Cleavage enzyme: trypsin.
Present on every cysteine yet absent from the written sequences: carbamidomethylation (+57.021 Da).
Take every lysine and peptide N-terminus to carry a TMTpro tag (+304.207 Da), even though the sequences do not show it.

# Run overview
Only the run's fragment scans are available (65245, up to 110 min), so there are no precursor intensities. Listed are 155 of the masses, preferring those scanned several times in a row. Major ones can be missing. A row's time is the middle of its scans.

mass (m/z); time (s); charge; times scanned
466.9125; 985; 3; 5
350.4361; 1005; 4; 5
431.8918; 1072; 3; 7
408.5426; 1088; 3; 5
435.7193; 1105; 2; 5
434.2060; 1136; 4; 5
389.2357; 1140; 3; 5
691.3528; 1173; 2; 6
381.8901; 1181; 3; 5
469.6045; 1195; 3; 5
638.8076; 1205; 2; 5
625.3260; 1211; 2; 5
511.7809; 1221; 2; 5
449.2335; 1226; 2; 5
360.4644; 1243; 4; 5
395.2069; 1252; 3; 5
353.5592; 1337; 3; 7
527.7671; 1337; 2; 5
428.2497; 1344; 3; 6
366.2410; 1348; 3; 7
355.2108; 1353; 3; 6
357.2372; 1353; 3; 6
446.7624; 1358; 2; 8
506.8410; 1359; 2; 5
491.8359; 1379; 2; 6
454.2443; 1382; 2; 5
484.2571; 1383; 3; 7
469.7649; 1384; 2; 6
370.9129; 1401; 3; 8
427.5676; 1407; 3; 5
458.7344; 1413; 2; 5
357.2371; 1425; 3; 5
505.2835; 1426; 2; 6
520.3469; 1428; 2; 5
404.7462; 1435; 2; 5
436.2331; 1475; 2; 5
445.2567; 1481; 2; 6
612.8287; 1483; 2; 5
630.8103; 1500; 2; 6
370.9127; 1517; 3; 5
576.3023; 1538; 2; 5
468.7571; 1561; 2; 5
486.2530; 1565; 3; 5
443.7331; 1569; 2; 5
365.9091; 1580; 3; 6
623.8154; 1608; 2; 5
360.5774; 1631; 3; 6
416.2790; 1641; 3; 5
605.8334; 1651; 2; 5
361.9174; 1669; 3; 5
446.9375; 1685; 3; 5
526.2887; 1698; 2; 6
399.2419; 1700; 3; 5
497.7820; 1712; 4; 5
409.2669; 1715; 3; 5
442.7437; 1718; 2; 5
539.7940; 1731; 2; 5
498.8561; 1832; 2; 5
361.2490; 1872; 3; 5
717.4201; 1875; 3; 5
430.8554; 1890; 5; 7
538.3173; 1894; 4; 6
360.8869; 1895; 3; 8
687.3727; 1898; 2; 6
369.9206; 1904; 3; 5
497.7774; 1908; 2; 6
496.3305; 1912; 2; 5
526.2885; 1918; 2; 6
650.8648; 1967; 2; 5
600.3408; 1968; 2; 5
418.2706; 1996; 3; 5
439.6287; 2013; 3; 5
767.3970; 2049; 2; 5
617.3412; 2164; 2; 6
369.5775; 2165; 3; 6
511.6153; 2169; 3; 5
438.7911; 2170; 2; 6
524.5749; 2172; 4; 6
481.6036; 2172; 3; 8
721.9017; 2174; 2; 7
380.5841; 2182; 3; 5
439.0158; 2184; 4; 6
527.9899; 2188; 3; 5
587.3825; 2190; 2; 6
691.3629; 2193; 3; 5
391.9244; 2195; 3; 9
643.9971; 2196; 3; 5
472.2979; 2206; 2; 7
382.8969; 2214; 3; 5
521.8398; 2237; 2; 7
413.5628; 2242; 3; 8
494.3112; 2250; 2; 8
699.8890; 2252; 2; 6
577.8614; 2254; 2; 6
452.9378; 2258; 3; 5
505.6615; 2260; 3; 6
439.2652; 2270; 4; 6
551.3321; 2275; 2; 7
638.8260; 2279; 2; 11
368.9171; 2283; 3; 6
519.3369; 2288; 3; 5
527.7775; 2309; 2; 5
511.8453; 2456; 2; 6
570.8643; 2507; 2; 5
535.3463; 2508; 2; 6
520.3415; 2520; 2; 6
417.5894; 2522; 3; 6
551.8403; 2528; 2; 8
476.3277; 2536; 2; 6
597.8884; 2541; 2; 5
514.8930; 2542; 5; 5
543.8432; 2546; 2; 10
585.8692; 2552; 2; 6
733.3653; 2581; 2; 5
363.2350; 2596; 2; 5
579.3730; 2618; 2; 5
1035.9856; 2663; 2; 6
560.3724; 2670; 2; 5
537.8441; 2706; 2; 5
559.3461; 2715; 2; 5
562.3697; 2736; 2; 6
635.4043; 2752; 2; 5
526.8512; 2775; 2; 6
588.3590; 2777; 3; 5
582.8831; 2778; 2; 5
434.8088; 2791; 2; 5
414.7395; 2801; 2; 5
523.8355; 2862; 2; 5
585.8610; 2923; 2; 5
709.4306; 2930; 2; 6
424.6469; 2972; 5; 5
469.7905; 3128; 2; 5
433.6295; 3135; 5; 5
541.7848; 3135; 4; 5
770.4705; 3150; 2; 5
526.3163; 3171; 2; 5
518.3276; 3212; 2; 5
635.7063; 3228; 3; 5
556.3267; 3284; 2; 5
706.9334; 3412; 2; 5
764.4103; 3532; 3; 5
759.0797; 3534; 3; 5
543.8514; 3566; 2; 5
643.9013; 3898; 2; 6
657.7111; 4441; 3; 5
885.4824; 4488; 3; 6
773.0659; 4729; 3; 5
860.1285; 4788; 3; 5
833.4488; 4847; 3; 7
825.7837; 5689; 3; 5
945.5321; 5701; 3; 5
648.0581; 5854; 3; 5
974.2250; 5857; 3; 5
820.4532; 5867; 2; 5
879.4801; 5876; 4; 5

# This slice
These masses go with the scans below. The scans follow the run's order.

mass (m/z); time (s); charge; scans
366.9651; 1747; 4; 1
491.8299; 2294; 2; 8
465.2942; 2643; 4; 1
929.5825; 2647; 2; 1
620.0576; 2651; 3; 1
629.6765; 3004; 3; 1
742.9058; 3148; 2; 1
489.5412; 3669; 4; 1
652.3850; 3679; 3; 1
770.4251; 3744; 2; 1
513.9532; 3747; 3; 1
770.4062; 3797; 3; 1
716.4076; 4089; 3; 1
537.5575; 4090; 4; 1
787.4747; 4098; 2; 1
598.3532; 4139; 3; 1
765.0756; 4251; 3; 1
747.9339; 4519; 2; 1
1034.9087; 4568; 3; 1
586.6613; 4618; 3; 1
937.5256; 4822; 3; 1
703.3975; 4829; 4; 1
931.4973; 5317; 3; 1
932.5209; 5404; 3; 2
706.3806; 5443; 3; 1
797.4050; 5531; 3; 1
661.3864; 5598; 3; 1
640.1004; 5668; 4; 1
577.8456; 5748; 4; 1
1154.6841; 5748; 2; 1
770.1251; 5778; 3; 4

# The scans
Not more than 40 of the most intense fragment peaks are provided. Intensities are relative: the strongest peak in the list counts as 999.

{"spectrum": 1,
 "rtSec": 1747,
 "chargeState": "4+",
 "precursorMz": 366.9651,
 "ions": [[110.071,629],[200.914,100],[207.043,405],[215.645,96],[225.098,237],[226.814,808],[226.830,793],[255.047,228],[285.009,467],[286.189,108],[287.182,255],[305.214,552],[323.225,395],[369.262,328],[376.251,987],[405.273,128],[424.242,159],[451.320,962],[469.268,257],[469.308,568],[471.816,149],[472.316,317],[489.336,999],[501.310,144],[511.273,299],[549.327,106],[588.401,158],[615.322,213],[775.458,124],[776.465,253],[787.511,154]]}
Peak identities: no ion series assigned
Best candidate: no reliable match

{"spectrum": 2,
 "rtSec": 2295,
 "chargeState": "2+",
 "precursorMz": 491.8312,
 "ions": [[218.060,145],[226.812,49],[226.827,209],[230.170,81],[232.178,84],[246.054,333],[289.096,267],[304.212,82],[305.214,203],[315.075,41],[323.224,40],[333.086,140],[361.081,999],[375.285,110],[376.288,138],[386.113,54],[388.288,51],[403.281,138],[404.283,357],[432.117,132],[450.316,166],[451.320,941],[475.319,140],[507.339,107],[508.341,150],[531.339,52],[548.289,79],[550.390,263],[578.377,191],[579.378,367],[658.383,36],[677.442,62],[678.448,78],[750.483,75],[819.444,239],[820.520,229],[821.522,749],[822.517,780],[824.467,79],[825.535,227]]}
Peak identities: no ion series assigned
Best candidate: none found

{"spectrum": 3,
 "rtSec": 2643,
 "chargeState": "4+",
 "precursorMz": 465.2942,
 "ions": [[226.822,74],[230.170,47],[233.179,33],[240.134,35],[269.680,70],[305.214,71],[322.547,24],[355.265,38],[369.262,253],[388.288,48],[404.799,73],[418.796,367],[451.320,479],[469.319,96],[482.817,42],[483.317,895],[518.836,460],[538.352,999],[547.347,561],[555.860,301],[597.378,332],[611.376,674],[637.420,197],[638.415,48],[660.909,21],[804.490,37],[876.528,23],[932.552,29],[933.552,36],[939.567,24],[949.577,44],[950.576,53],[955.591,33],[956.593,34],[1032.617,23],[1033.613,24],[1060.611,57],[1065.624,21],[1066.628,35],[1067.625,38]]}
Peak identities: y1 +K (451.32); y2 +S (538.35); y2^2 (269.68); y3 +V (637.42); b1^2 +K (369.26); b2^2 +V (418.80); b3^2 +E (483.32); b4^2 +A (518.84); b5^2 +G (547.35); b6^2 +Q (611.38); b7^2 +V (660.91); y5-H2O (804.49); intact tag (305.21)
Best candidate: KVEAGQVSK - confident

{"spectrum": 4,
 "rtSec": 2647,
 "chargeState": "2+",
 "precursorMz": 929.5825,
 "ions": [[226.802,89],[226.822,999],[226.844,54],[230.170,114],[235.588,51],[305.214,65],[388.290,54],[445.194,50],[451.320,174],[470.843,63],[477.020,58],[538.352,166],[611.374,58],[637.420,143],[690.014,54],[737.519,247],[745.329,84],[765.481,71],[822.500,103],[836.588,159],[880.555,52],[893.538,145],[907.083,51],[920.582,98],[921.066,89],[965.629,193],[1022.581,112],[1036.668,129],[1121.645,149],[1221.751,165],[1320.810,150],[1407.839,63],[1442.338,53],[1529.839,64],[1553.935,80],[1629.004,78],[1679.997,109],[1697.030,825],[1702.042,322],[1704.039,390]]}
The same neutral mass as scan 3, in a different charge state and at about the same time. Shared peaks include that scan's b6^2, y1, y2 and y3.
Peak identities: y1 +K (451.32); y2 +S (538.35); y3 +V (637.42); y4 +Q (765.48); y5 +G (822.50); y6 +A (893.54); y7 +E (1022.58); y8 +V (1121.65); b1 +K (737.52); b2 +V (836.59); b3 +E (965.63); b4 +A (1036.67); b6 +GQ (1221.75); b6^2 (611.37); b7 +V (1320.81); b8 +S (1407.84); precursor-H2O^2 (920.58); precursor-NH3^2 (921.07); intact tag (305.21)
Best candidate: KVEAGQVSK - confident

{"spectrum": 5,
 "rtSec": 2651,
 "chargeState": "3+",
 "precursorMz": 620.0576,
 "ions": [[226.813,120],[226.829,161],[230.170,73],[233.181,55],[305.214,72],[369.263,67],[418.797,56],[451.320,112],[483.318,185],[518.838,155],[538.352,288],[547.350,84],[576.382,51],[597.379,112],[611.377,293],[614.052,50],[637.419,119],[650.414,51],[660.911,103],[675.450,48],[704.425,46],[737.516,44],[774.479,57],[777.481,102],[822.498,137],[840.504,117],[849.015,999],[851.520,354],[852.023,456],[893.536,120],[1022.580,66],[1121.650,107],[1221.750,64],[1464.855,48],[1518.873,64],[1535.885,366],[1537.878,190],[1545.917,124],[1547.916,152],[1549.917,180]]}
Same neutral mass as scan 4, in a different charge state and at about the same time. Recurring here: that scan's b6^2, y1, y2, y3, y5, y6, y7 and y8.
Peak identities: y1 +K (451.32); y2 +S (538.35); y3 +V (637.42); y5 +GQ (822.50); y6 +A (893.54); y7 +E (1022.58); y8 +V (1121.65); b1 +K (737.52); b1^2 (369.26); b2^2 +V (418.80); b3^2 +E (483.32); b4^2 +A (518.84); b5^2 +G (547.35); b6 +Q (1221.75); b6^2 (611.38); b7^2 +V (660.91); b8^2 +S (704.43); precursor-H2O^3 (614.05); intact tag (305.21)
Best candidate: KVEAGQVSK - confident

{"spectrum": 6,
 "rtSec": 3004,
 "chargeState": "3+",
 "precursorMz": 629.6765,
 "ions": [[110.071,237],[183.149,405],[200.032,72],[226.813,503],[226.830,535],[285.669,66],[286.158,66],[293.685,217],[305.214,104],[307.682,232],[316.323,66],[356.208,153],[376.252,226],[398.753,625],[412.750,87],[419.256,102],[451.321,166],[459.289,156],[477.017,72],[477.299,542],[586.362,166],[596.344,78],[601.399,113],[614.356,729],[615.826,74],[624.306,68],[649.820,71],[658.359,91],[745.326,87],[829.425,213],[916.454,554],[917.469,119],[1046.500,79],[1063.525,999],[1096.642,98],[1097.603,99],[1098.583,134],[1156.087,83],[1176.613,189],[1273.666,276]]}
Peak identities: y6 (658.36); y8 +GN (829.43); y9 +S (916.45); y10 +F (1063.53); y11 +I (1176.61); y12 +P (1273.67); b1 +A (376.25); b2 +T (477.30); b3 +H (614.36); b3^2 (307.68); b4^2 +P (356.21); b5^2 +I (412.75); y10-NH3 (1046.50); b2-H2O (459.29); b3-H2O (596.34); b8-H2O (1097.60); a3 (586.36); immonium H (110.07); intact tag (305.21)
Best candidate: ATHPIFSGNAANNLR - confident

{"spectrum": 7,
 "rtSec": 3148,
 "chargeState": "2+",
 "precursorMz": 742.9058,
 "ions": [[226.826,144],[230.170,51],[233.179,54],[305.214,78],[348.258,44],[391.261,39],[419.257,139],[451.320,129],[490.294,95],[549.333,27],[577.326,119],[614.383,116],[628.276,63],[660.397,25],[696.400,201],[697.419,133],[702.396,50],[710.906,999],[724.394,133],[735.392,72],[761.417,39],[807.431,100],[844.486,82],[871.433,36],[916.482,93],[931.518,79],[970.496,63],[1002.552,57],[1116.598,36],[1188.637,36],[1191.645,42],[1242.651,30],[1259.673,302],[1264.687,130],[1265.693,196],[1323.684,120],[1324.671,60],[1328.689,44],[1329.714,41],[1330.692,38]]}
Peak identities: y1 +K (451.32); y2 +Y (614.38); y3 +M[Oxidation] (761.42); b1 +N (419.26); b2 +A (490.29); b3 +S (577.33); b4 +F (724.39); b5 +M[Oxidation] (871.43); y3-CH4SO (697.42); y4-CH4SO (844.49); y5-CH4SO (931.52); y6-CH4SO (1002.55); b5-CH4SO (807.43); b6-CH4SO (970.50); a1 (391.26); a3 (549.33); a4 (696.40); precursor-CH4SO^2 (710.91); intact tag (305.21)
Best candidate: NASFM[Oxidation]YK - confident

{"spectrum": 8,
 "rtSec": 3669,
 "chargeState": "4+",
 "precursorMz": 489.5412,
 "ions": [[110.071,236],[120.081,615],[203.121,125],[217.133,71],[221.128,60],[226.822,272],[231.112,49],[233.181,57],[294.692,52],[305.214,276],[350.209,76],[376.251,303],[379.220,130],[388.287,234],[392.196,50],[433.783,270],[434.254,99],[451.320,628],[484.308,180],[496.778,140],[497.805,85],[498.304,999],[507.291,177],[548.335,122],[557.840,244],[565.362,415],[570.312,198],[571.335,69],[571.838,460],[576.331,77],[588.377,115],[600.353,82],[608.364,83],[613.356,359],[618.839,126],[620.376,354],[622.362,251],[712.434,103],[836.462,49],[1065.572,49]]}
Peak identities: y1 +K (451.32); y2 +N (565.36); y3 +F (712.43); b1 +E (434.25); b2^2 +K (433.78); b3^2 +E (498.30); b4^2 +F (571.84); b5^2 +T (622.36); y2-NH3 (548.34); b5-H2O^2 (613.36); immonium F (120.08); intact tag (305.21)
Best candidate: EKEFTFNK - confident

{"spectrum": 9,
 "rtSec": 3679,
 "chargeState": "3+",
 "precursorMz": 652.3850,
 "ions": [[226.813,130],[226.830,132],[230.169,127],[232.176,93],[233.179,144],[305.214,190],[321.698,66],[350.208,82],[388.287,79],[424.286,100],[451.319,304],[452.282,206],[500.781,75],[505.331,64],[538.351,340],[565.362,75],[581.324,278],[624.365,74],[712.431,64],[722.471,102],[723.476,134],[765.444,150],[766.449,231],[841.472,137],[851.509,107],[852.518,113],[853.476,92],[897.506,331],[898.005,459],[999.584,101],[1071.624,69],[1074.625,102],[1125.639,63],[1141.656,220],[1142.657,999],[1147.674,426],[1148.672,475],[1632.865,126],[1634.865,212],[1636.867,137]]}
Same neutral mass as scan 8, at another charge and at about the same time. Recurring here: scan 8's y1, y2 and y3.
Peak identities: y1 +K (451.32); y2 +N (565.36); y3 +F (712.43); b4 (1142.66); b4-NH3 (1125.64); intact tag (305.21)
Best candidate: EKEFTFNK - confident

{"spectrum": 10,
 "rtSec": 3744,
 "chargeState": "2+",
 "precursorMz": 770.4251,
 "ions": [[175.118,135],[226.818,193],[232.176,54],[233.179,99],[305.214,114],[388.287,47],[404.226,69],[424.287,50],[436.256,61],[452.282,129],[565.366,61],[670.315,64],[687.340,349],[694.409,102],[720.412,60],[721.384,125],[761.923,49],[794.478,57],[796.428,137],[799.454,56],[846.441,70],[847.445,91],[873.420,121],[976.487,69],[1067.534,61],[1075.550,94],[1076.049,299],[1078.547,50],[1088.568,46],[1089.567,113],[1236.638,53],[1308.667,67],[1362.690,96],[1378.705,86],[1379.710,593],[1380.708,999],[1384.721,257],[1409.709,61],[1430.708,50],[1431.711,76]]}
Peak identities: y1 +R (175.12); y8 (846.44); y10 +LE (1088.57); b1 +F (452.28); b2 +L (565.37); b3 +E (694.41); a1 (424.29); intact tag (305.21)
Best candidate: FLEVTSGAQQR - probable
Looks chimeric with: MGLDATNKWPGETQR [z=3] - y3 (404.23); y6 (687.34); b4 (721.38); y7 (873.42)

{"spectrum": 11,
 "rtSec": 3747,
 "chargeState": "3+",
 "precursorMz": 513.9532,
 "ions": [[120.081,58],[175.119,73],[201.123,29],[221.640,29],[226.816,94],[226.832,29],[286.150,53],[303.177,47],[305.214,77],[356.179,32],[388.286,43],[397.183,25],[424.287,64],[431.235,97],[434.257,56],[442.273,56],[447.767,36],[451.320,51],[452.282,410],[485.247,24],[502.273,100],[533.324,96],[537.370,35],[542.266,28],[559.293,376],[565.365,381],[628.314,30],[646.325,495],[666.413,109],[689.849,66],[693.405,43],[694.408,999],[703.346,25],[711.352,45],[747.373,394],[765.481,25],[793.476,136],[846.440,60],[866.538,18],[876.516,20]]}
The same neutral mass as scan 10, at another charge and at about the same time. Recurring here: that scan's b1, b2, b3, y1 and y8.
Peak identities: y1 +R (175.12); y2 +Q (303.18); y3 +Q (431.24); y4 +A (502.27); y5 +G (559.29); y6 +S (646.33); y7 +T (747.37); y8 +V (846.44); b1 +F (452.28); b2 +L (565.37); b3 +E (694.41); b4 +V (793.48); y2-NH3 (286.15); y4-NH3 (485.25); y5-NH3 (542.27); y6-H2O (628.31); b5-H2O (876.52); a1 (424.29); a2 (537.37); a3 (666.41); a4 (765.48); int(VT) (201.12); immonium F (120.08); intact tag (305.21)
Best candidate: FLEVTSGAQQR - confident

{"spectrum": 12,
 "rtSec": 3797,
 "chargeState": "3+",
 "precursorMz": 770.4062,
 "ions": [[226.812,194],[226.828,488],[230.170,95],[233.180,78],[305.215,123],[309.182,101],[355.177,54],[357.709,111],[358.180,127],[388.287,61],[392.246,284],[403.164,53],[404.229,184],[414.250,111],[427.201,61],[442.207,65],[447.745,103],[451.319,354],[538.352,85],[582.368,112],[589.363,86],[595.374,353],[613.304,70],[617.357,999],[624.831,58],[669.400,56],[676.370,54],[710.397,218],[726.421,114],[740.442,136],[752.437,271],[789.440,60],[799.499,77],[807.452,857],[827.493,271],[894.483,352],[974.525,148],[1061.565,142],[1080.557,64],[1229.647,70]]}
Peak identities: y1 +K (451.32); y2 +S (538.35); y3 +G (595.37); y4 +D (710.40); y5 +P (807.45); y5^2 (404.23); y6 +S (894.48); y6^2 (447.75); y7 +W (1080.56); y9^2 +PA (624.83); b1 +S (392.25); b3 +PQ (617.36); b5 +PL (827.49); b6 +M[Oxidation] (974.53); b7 +S (1061.57); b9 +PA (1229.65); y5-H2O (789.44); a3 (589.36); a5 (799.50); int(PAW) (355.18); int(PLM[Oxidation]) (358.18); int(M[Oxidation]SPA) (403.16); int(SPAW) (442.21); int(PLM[Oxidation]SPA) (613.30); intact tag (305.22)
Best candidate: SPQPLM[Oxidation]SPAWSPDGSK - confident

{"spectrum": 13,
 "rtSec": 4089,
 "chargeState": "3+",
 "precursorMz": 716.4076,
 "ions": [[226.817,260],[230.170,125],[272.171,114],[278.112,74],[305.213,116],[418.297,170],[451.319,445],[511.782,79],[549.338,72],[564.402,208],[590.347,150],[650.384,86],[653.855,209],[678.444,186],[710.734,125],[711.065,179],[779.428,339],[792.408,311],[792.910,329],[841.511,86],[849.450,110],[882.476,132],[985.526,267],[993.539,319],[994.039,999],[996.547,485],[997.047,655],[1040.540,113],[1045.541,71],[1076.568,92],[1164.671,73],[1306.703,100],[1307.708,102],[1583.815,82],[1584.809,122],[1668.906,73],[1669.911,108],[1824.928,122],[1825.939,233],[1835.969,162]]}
Peak identities: y1 +K (451.32); y2 +L (564.40); y3 +N (678.44); y4 +Y (841.51); b1 +L (418.30); b3 +GD (590.35); b6^2 +RFE (511.78); b9 +AVN (1306.70); b9^2 (653.86); b11 +YN (1583.82); b11^2 (792.41); b7-NH3 (1076.57); precursor-NH3^3 (710.73); intact tag (305.21); precursor-NH3^3 M+1 (711.07); b11^2 M+1 (792.91); b9 M+1 (1307.71); b11 M+1 (1584.81)
Best candidate: LGDRFEAVNYNLK - confident

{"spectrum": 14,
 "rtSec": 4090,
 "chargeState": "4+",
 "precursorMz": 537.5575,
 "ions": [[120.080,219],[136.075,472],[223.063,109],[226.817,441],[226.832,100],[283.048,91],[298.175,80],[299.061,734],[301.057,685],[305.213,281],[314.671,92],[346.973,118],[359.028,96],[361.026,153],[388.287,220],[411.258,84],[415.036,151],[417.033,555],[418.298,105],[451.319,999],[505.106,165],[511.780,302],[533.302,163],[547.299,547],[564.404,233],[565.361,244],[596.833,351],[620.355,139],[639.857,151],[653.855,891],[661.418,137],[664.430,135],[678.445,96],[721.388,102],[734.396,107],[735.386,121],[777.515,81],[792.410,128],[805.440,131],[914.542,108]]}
The same neutral mass as scan 13, at another charge and at about the same time. Shared peaks include scan 13's b1, b6^2, b9^2, b11^2, y1, y2 and y3.
Peak identities: y1 +K (451.32); y2 +L (564.40); y3 +N (678.45); b1 +L (418.30); b6^2 (511.78); b7^2 +A (547.30); b8^2 +V (596.83); b9^2 +N (653.86); b10^2 +Y (735.39); b11^2 +N (792.41); y3-NH3 (661.42); precursor-NH3^4 (533.30); immonium F (120.08); immonium Y (136.08); intact tag (305.21)
Best candidate: LGDRFEAVNYNLK - confident

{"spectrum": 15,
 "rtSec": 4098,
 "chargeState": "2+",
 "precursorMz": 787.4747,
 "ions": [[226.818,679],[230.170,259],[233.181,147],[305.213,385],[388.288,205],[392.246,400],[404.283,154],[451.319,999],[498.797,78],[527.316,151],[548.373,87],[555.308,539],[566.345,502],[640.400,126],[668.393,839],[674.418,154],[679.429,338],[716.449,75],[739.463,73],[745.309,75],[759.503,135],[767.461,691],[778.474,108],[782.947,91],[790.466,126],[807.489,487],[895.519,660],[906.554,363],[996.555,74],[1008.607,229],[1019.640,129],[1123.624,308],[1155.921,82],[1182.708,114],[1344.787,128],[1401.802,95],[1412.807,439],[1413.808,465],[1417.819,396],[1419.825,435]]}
Peak identities: y1 +K (451.32); y2 +D (566.35); y3 +I (679.43); y4 +Q (807.49); y5 +V (906.55); y6 +L (1019.64); y7 +Y (1182.71); b1 +S (392.25); b2 +Y (555.31); b3 +L (668.39); b4 +V (767.46); b5 +Q (895.52); b6 +I (1008.61); b7 +D (1123.62); y4-NH3 (790.47); a2 (527.32); a3 (640.40); a4 (739.46); precursor-H2O^2 (778.47); intact tag (305.21)
Best candidate: SYLVQIDK - confident

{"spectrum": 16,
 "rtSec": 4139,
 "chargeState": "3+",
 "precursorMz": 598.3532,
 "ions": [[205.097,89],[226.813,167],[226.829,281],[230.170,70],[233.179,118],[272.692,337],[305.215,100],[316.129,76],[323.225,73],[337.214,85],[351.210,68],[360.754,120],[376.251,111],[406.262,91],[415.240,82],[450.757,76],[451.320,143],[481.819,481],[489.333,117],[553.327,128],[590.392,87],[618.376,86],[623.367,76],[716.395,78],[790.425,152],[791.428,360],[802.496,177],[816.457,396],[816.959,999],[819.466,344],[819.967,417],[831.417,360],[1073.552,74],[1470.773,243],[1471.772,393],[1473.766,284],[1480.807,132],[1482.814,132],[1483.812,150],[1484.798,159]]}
Peak identities: y3^2 +LKR (360.75); y5^2 +LE (481.82); b1 +T (406.26); b2 +F (553.33); b3 +Y (716.40); b4 +D (831.42); b6 +LE (1073.55); y2-NH3 (590.39); intact tag (305.22)
Best candidate: TFYDLELKR - confident

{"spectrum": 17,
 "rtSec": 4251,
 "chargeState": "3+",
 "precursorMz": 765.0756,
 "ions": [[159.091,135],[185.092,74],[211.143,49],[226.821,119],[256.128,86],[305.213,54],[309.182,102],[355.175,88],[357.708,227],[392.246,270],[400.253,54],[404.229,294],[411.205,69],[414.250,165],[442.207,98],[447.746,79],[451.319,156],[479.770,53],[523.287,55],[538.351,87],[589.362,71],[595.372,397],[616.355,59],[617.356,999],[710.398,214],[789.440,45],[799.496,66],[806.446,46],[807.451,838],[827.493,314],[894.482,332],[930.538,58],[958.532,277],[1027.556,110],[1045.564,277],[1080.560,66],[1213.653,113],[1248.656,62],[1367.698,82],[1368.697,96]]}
Compared with scan 12, this peptide measures about 15.99 Da lighter. Recurring here: scan 12's y2, y3, y4, y5, y5^2, y6, y6^2 and y7. Shifted by that mass: scan 12's b6 to 958.53, b7 to 1045.56, b9 to 1213.65.
Peak identities: y1 +K (451.32); y2 +S (538.35); y3 +G (595.37); y4 +D (710.40); y5 +P (807.45); y5^2 (404.23); y6 +S (894.48); y6^2 (447.75); y7 +W (1080.56); y9 +PA (1248.66); b1 +S (392.25); b3 +PQ (617.36); b5 +PL (827.49); b6 +M (958.53); b7 +S (1045.56); b9 +PA (1213.65); y5-H2O (789.44); b7-H2O (1027.56); a3 (589.36); a5 (799.50); a6 (930.54); int(SP) (185.09); int(PL) (211.14); int(SPA) (256.13); int(PAW) (355.18); int(SPAW) (442.21); immonium W (159.09); intact tag (305.21)
Best candidate: SPQPLMSPAWSPDGSK - confident

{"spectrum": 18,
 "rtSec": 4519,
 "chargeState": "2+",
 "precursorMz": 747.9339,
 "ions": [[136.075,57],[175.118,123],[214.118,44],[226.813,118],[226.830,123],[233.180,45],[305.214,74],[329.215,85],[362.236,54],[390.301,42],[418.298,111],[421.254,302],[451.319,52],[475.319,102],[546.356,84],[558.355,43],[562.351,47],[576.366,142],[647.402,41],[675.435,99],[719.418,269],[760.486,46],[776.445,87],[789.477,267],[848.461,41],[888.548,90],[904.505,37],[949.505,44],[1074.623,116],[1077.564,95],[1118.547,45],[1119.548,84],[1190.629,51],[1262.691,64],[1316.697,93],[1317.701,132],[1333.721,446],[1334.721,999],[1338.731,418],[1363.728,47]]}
Peak identities: y1 +R (175.12); y3 +FV (421.25); y7 (848.46); y8 +T (949.51); y9 +Q (1077.56); b1 +L (418.30); b2 +Q (546.36); b3 +T (647.40); b4 +L (760.49); b5 +Q (888.55); a1 (390.30); intact tag (305.21)
Best candidate: LQTLQADFVR - confident

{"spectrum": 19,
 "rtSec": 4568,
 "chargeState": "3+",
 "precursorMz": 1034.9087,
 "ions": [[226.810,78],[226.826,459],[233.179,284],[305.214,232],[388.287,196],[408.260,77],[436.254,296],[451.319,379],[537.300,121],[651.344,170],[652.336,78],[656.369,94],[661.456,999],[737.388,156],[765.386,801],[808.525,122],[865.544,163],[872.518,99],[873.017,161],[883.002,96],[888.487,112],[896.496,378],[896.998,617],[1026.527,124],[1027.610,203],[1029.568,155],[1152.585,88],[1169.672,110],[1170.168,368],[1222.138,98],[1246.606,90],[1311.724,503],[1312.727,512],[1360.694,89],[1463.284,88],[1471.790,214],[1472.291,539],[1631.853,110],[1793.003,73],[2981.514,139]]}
Peak identities: y1 +K (451.32); y3 +PL (661.46); y4 +F (808.53); y5 +G (865.54); y9 (1311.72); y9^2 (656.37); y10^2 +K (872.52); y16^2 (1169.67); b1 +M (436.25); b2 +T (537.30); b3 +N (651.34); b4 +N (765.39); b9 (1246.61); b11^2 +IK (896.50); a1 (408.26); a4 (737.39); intact tag (305.21); y10^2 M+1 (873.02); b11^2 M+1 (897.00); y9 M+1 (1312.73)
Best candidate: MTNNPPSAQ[Deamidated]IKPGEYGFPLK - probable

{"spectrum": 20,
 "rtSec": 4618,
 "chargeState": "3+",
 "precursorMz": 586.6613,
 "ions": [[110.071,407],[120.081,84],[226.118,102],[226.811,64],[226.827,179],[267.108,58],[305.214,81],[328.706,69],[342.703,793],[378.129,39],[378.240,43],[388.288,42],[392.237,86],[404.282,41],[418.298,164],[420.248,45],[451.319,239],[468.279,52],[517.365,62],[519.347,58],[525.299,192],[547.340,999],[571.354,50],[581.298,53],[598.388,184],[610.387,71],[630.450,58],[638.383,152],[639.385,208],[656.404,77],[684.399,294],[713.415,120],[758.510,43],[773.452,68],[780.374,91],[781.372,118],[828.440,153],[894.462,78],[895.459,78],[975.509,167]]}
Peak identities: y1 +K (451.32); y2 +F (598.39); y3 +D (713.42); y4 +D (828.44); y5 +F (975.51); b1 +I (418.30); b2 +E (547.34); b3 +H (684.40); b3^2 (342.70); b4^2 +V (392.24); a2 (519.35); a3 (656.40); int(EH) (267.11); int(FDD) (378.13); immonium H (110.07); immonium F (120.08); intact tag (305.21)
Best candidate: IEHVFDDFK - confident

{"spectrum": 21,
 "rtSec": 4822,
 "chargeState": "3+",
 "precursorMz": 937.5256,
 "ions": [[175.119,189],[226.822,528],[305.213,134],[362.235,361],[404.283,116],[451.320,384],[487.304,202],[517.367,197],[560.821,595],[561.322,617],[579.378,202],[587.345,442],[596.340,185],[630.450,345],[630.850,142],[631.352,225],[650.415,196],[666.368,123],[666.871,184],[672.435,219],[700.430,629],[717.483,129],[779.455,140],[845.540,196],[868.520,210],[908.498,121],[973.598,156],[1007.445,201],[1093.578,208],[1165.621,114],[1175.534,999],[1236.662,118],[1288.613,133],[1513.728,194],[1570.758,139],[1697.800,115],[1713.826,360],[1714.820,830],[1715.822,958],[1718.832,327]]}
Peak identities: y1 +K (451.32); y2 +Q (579.38); y3 +A (650.42); y4 +E (779.46); y5 +E (908.50); y7 +GQ (1093.58); b1 +V (404.28); b2 +I (517.37); b3 +L (630.45); b4 +S (717.48); b5 +Q (845.54); b6 +Q (973.60); intact tag (305.21)
Best candidate: VILSQQM[Oxidation]ASAIIAAGQEEAQK - confident
Looks chimeric with: GPQLPAPNMLMMDR [z=2] - y1 (175.12); b3 (587.35); b4 (700.43); b6 (868.52); y8 (1007.45); y10 (1175.53); y11 (1288.61); y13 (1513.73)

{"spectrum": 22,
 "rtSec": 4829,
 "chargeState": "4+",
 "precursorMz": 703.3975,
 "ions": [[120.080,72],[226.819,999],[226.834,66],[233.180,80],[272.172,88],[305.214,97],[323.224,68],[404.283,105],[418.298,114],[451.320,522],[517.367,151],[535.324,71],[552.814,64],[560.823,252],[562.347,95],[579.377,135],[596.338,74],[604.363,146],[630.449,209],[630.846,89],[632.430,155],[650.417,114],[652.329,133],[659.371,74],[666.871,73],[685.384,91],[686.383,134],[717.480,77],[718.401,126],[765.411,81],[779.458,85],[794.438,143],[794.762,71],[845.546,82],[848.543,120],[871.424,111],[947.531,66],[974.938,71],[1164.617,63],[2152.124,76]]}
The same neutral mass as scan 21, in a different charge state and at about the same time. Shared peaks include that scan's b2, b3, b4, b5, y1, y2, y3 and y4.
Peak identities: y1 +K (451.32); y2 +Q (579.38); y3 +A (650.42); y4 +E (779.46); y8 (1164.62); b1 +V (404.28); b2 +I (517.37); b3 +L (630.45); b4 +S (717.48); b5 +Q (845.55); y2-NH3 (562.35); intact tag (305.21)
Best candidate: VILSQQM[Oxidation]ASAIIAAGQEEAQK - confident

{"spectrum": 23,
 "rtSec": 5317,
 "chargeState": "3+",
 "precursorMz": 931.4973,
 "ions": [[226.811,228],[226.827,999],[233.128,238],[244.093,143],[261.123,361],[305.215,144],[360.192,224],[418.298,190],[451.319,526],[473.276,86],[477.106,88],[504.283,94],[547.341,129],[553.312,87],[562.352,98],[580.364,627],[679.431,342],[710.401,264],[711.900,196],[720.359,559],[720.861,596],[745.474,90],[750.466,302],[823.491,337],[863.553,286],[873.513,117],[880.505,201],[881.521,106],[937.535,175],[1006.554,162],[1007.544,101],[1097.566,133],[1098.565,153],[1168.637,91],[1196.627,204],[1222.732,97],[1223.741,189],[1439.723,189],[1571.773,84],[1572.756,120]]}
Peak identities: y1 +K (451.32); y2 +E (580.36); y3 +V (679.43); y4 +A (750.47); y5 +L (863.55); y8 +PYV (1222.73); b1 +I (418.30); b2 +E (547.34); b3 +Y (710.40); b4 +L (823.49); b5 +G (880.51); b6 +G (937.54); b7 +C (1097.57); b8 +V (1196.63); b10 +NE (1439.72); y2-H2O (562.35); a8 (1168.64); int(PY-CO) (233.13); int(NE) (244.09); int(PY) (261.12); int(PYV) (360.19); int(PYVL) (473.28); intact tag (305.22); b7 M+1 (1098.57)
Best candidate: IEYLGGCVNEMPYVLAVEK - confident

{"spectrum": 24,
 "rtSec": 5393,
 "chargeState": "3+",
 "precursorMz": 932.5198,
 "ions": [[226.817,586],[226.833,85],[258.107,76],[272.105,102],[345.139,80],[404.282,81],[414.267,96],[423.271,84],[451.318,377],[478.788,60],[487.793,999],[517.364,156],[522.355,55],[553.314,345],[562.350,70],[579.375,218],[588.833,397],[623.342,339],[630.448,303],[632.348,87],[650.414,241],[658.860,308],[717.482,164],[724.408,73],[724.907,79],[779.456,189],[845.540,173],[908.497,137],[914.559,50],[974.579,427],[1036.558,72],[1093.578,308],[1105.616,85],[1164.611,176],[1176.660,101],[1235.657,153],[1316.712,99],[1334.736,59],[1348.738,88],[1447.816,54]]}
Relative to scan 21, the neutral mass is about 15.02 Da lighter. The peaks in common include scan 21's b4, b5, y1, y2, y3, y4, y5 and y7.
Peak identities: y1 +K (451.32); y2 +Q (579.38); y3 +A (650.41); y4 +E (779.46); y5 +E (908.50); y6 +Q (1036.56); y7 +G (1093.58); y8 +A (1164.61); y9 +A (1235.66); y10 +I (1348.74); b1 +V (404.28); b2 +I (517.36); b3 +L (630.45); b4 +S (717.48); b5 +Q (845.54); b6 +Q[Deamidated] (974.58); b7 +M (1105.62); b8 +A (1176.66); b10 +SA (1334.74); b11 +I (1447.82); y2-NH3 (562.35); b10-H2O (1316.71); int(QQ[Deamidated]) (258.11); int(SQQ[Deamidated]) (345.14)
Best candidate: VILSQQ[Deamidated]MASAIIAAGQEEAQK - confident

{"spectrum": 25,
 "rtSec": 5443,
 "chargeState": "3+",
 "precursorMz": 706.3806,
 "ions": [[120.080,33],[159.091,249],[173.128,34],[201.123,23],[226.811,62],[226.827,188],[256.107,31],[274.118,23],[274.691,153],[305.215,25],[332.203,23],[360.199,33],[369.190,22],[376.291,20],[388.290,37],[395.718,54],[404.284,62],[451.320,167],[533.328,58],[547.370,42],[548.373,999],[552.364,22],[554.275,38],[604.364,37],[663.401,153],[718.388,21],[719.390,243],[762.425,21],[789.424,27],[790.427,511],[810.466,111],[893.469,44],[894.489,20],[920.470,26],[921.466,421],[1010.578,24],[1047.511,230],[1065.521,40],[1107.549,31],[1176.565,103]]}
Peak identities: y1 +K (451.32); y2 +P (548.37); y2^2 (274.69); y3 +D (663.40); y3^2 (332.20); y4 +F (810.47); y6 +SL (1010.58); b1 +V (404.28); b2 +E (533.33); b3 +A (604.36); b4 +D (719.39); b5 +A (790.43); b6 +M (921.47); b7 +W (1107.55); b8-H2O (1176.57); a1 (376.29); a6 (893.47); int(SL-CO) (173.13); int(SL) (201.12); int(WS-H2O) (256.11); int(WS) (274.12); immonium F (120.08); immonium W (159.09); intact tag (305.22)
Best candidate: VEADAMWSLFDPK - confident

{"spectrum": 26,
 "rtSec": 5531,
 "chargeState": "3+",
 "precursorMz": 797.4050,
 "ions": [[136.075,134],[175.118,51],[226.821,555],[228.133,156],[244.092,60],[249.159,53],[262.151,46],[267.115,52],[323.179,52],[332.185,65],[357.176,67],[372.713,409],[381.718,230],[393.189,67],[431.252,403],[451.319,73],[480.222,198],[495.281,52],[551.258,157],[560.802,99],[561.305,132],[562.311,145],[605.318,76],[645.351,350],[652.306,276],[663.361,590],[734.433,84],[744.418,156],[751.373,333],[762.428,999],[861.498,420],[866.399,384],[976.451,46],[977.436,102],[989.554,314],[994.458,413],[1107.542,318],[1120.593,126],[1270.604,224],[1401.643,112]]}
Peak identities: y1 +R (175.12); y2 +S (262.15); y3 +M (393.19); y4 +S (480.22); y5 +A (551.26); y6 +T (652.31); y7 +V (751.37); y8 +D (866.40); y9 +Q (994.46); y10 +L (1107.54); y11 +Y (1270.60); y12 +M (1401.64); b3 +EGA (562.31); b4 +T (663.36); b5 +V (762.43); b6 +V (861.50); b7 +Q (989.55); b8 +M (1120.59); y9-H2O (976.45); y9-NH3 (977.44); b4-H2O (645.35); b5-H2O (744.42); a5 (734.43); int(VQ) (228.13); int(QD) (244.09); int(LQD) (357.18); immonium Y (136.08)
Best candidate: EGATVVQMYLQDVTASMSR - confident

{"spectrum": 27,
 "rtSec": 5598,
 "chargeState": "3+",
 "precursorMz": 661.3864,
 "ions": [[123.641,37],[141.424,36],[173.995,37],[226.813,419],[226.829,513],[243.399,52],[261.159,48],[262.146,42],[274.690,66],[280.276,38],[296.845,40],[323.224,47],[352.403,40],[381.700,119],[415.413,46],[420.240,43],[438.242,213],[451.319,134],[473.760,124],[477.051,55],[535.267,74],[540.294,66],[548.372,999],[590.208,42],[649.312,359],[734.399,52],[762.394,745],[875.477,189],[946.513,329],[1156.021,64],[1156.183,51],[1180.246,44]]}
Peak identities: y1 +K (451.32); y2 +P (548.37); y2^2 (274.69); b1 +D (420.24); b2 +D (535.27); b3 +N (649.31); b4 +L (762.39); b5 +L (875.48); b6 +A (946.51); a4 (734.40); int(LF) (261.16)
Best candidate: DDNLLALFDIPK - confident

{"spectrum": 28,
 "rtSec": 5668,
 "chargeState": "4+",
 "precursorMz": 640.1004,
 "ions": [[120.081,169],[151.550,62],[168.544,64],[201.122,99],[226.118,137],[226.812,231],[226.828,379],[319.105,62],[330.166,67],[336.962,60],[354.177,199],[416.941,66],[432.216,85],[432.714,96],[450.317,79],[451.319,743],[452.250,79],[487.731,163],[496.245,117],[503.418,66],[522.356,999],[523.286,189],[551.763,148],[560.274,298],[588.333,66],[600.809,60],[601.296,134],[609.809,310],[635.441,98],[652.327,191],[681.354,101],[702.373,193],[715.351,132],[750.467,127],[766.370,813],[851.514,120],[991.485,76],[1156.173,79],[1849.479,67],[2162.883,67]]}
Peak identities: y1 +K (451.32); y2 +A (522.36); y3 +L (635.44); y4 +D (750.47); y5 +T (851.51); b1 +M[Oxidation] (452.25); b2 +A (523.29); b3 +E (652.33); b4 +N (766.37); b6 +PQ (991.49); b3-CH4SO (588.33); b4-CH4SO (702.37); int(PQ) (226.12); int(LTD) (330.17); int(PQQ) (354.18); int(PQQVLD) (681.35); immonium F (120.08)
Best candidate: M[Oxidation]AENPQQVLDFLTDLAK - confident

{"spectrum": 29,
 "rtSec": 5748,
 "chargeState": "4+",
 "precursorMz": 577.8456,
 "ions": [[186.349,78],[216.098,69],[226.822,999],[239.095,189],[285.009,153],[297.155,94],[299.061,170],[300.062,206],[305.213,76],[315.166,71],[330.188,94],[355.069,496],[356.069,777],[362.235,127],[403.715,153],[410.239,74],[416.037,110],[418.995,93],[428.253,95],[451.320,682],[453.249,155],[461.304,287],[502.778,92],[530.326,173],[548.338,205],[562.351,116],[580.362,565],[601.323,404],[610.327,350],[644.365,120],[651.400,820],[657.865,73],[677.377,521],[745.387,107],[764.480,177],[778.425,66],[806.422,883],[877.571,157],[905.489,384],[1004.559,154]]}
Peak identities: y1 +K (451.32); y2 +E (580.36); y3 +A (651.40); y4 +L (764.48); y5 +L (877.57); b1 +G (362.24); b2 +V (461.30); b3 +S (548.34); b4 +E (677.38); b5 +E (806.42); b6 +V (905.49); b7 +V (1004.56); y2-H2O (562.35); b3-H2O (530.33); a5 (778.43); int(NT) (216.10); int(VNT-H2O) (297.16); int(VNT) (315.17); int(VNTL) (428.25); intact tag (305.21)
Best candidate: GVSEEVVNTLVLLAEK - confident

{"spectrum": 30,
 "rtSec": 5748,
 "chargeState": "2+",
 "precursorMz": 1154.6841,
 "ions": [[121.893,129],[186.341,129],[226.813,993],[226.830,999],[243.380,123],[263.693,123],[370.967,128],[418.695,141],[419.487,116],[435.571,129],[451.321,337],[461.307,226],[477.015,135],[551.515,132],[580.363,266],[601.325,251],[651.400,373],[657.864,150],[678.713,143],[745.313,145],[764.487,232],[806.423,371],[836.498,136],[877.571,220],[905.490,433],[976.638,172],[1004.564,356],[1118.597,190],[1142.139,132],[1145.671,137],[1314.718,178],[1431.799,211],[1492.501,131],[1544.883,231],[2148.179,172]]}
The same neutral mass as scan 29, in a different charge state and at about the same time. Recurring here: scan 29's b5, b6, b7, y1, y2, y3, y4 and y5.
Peak identities: y1 +K (451.32); y2 +E (580.36); y3 +A (651.40); y4 +L (764.49); y5 +L (877.57); y6 +V (976.64); b2 +GV (461.31); b5 +SEE (806.42); b6 +V (905.49); b7 +V (1004.56); b8 +N (1118.60); b11 +TLV (1431.80); b12 +L (1544.88); b10-H2O (1314.72); precursor-H2O^2 (1145.67)
Best candidate: GVSEEVVNTLVLLAEK - confident

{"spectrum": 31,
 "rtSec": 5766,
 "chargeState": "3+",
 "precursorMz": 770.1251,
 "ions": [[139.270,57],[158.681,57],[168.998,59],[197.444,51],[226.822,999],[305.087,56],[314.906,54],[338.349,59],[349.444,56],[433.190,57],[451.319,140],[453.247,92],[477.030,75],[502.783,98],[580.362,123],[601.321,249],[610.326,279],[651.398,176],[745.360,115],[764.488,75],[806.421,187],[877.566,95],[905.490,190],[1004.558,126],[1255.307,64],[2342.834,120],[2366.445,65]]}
Same neutral mass as scan 30, in a different charge state and at about the same time. The peaks in common include that scan's b5, b6, b7, y1, y2, y3, y4 and y5.
Peak identities: y1 +K (451.32); y2 +E (580.36); y3 +A (651.40); y4 +L (764.49); y5 +L (877.57); b5 (806.42); b6 +V (905.49); b7 +V (1004.56)
Best candidate: GVSEEVVNTLVLLAEK - confident

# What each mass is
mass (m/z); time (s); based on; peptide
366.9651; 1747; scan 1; unknown
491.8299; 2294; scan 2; unknown
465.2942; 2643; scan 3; KVEAGQVSK
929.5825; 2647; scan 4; KVEAGQVSK
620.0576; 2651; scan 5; KVEAGQVSK
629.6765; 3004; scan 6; ATHPIFSGNAANNLR
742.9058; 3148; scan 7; NASFM[Oxidation]YK
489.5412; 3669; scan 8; EKEFTFNK
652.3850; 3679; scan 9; EKEFTFNK
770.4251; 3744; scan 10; FLEVTSGAQQR
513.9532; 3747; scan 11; FLEVTSGAQQR
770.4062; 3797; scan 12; SPQPLM[Oxidation]SPAWSPDGSK
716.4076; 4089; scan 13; LGDRFEAVNYNLK
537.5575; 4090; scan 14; LGDRFEAVNYNLK
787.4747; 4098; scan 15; SYLVQIDK
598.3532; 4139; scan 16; TFYDLELKR
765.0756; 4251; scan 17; SPQPLMSPAWSPDGSK
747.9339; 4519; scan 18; LQTLQADFVR
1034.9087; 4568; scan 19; MTNNPPSAQ[Deamidated]IKPGEYGFPLK
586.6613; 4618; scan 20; IEHVFDDFK
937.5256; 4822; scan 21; VILSQQM[Oxidation]ASAIIAAGQEEAQK
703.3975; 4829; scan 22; VILSQQM[Oxidation]ASAIIAAGQEEAQK
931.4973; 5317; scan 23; IEYLGGCVNEMPYVLAVEK
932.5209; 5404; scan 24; VILSQQ[Deamidated]MASAIIAAGQEEAQK
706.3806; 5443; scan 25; VEADAMWSLFDPK
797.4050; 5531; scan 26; EGATVVQMYLQDVTASMSR
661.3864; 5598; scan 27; DDNLLALFDIPK
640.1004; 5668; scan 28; M[Oxidation]AENPQQVLDFLTDLAK
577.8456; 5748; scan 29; GVSEEVVNTLVLLAEK
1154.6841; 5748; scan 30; GVSEEVVNTLVLLAEK
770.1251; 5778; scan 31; GVSEEVVNTLVLLAEK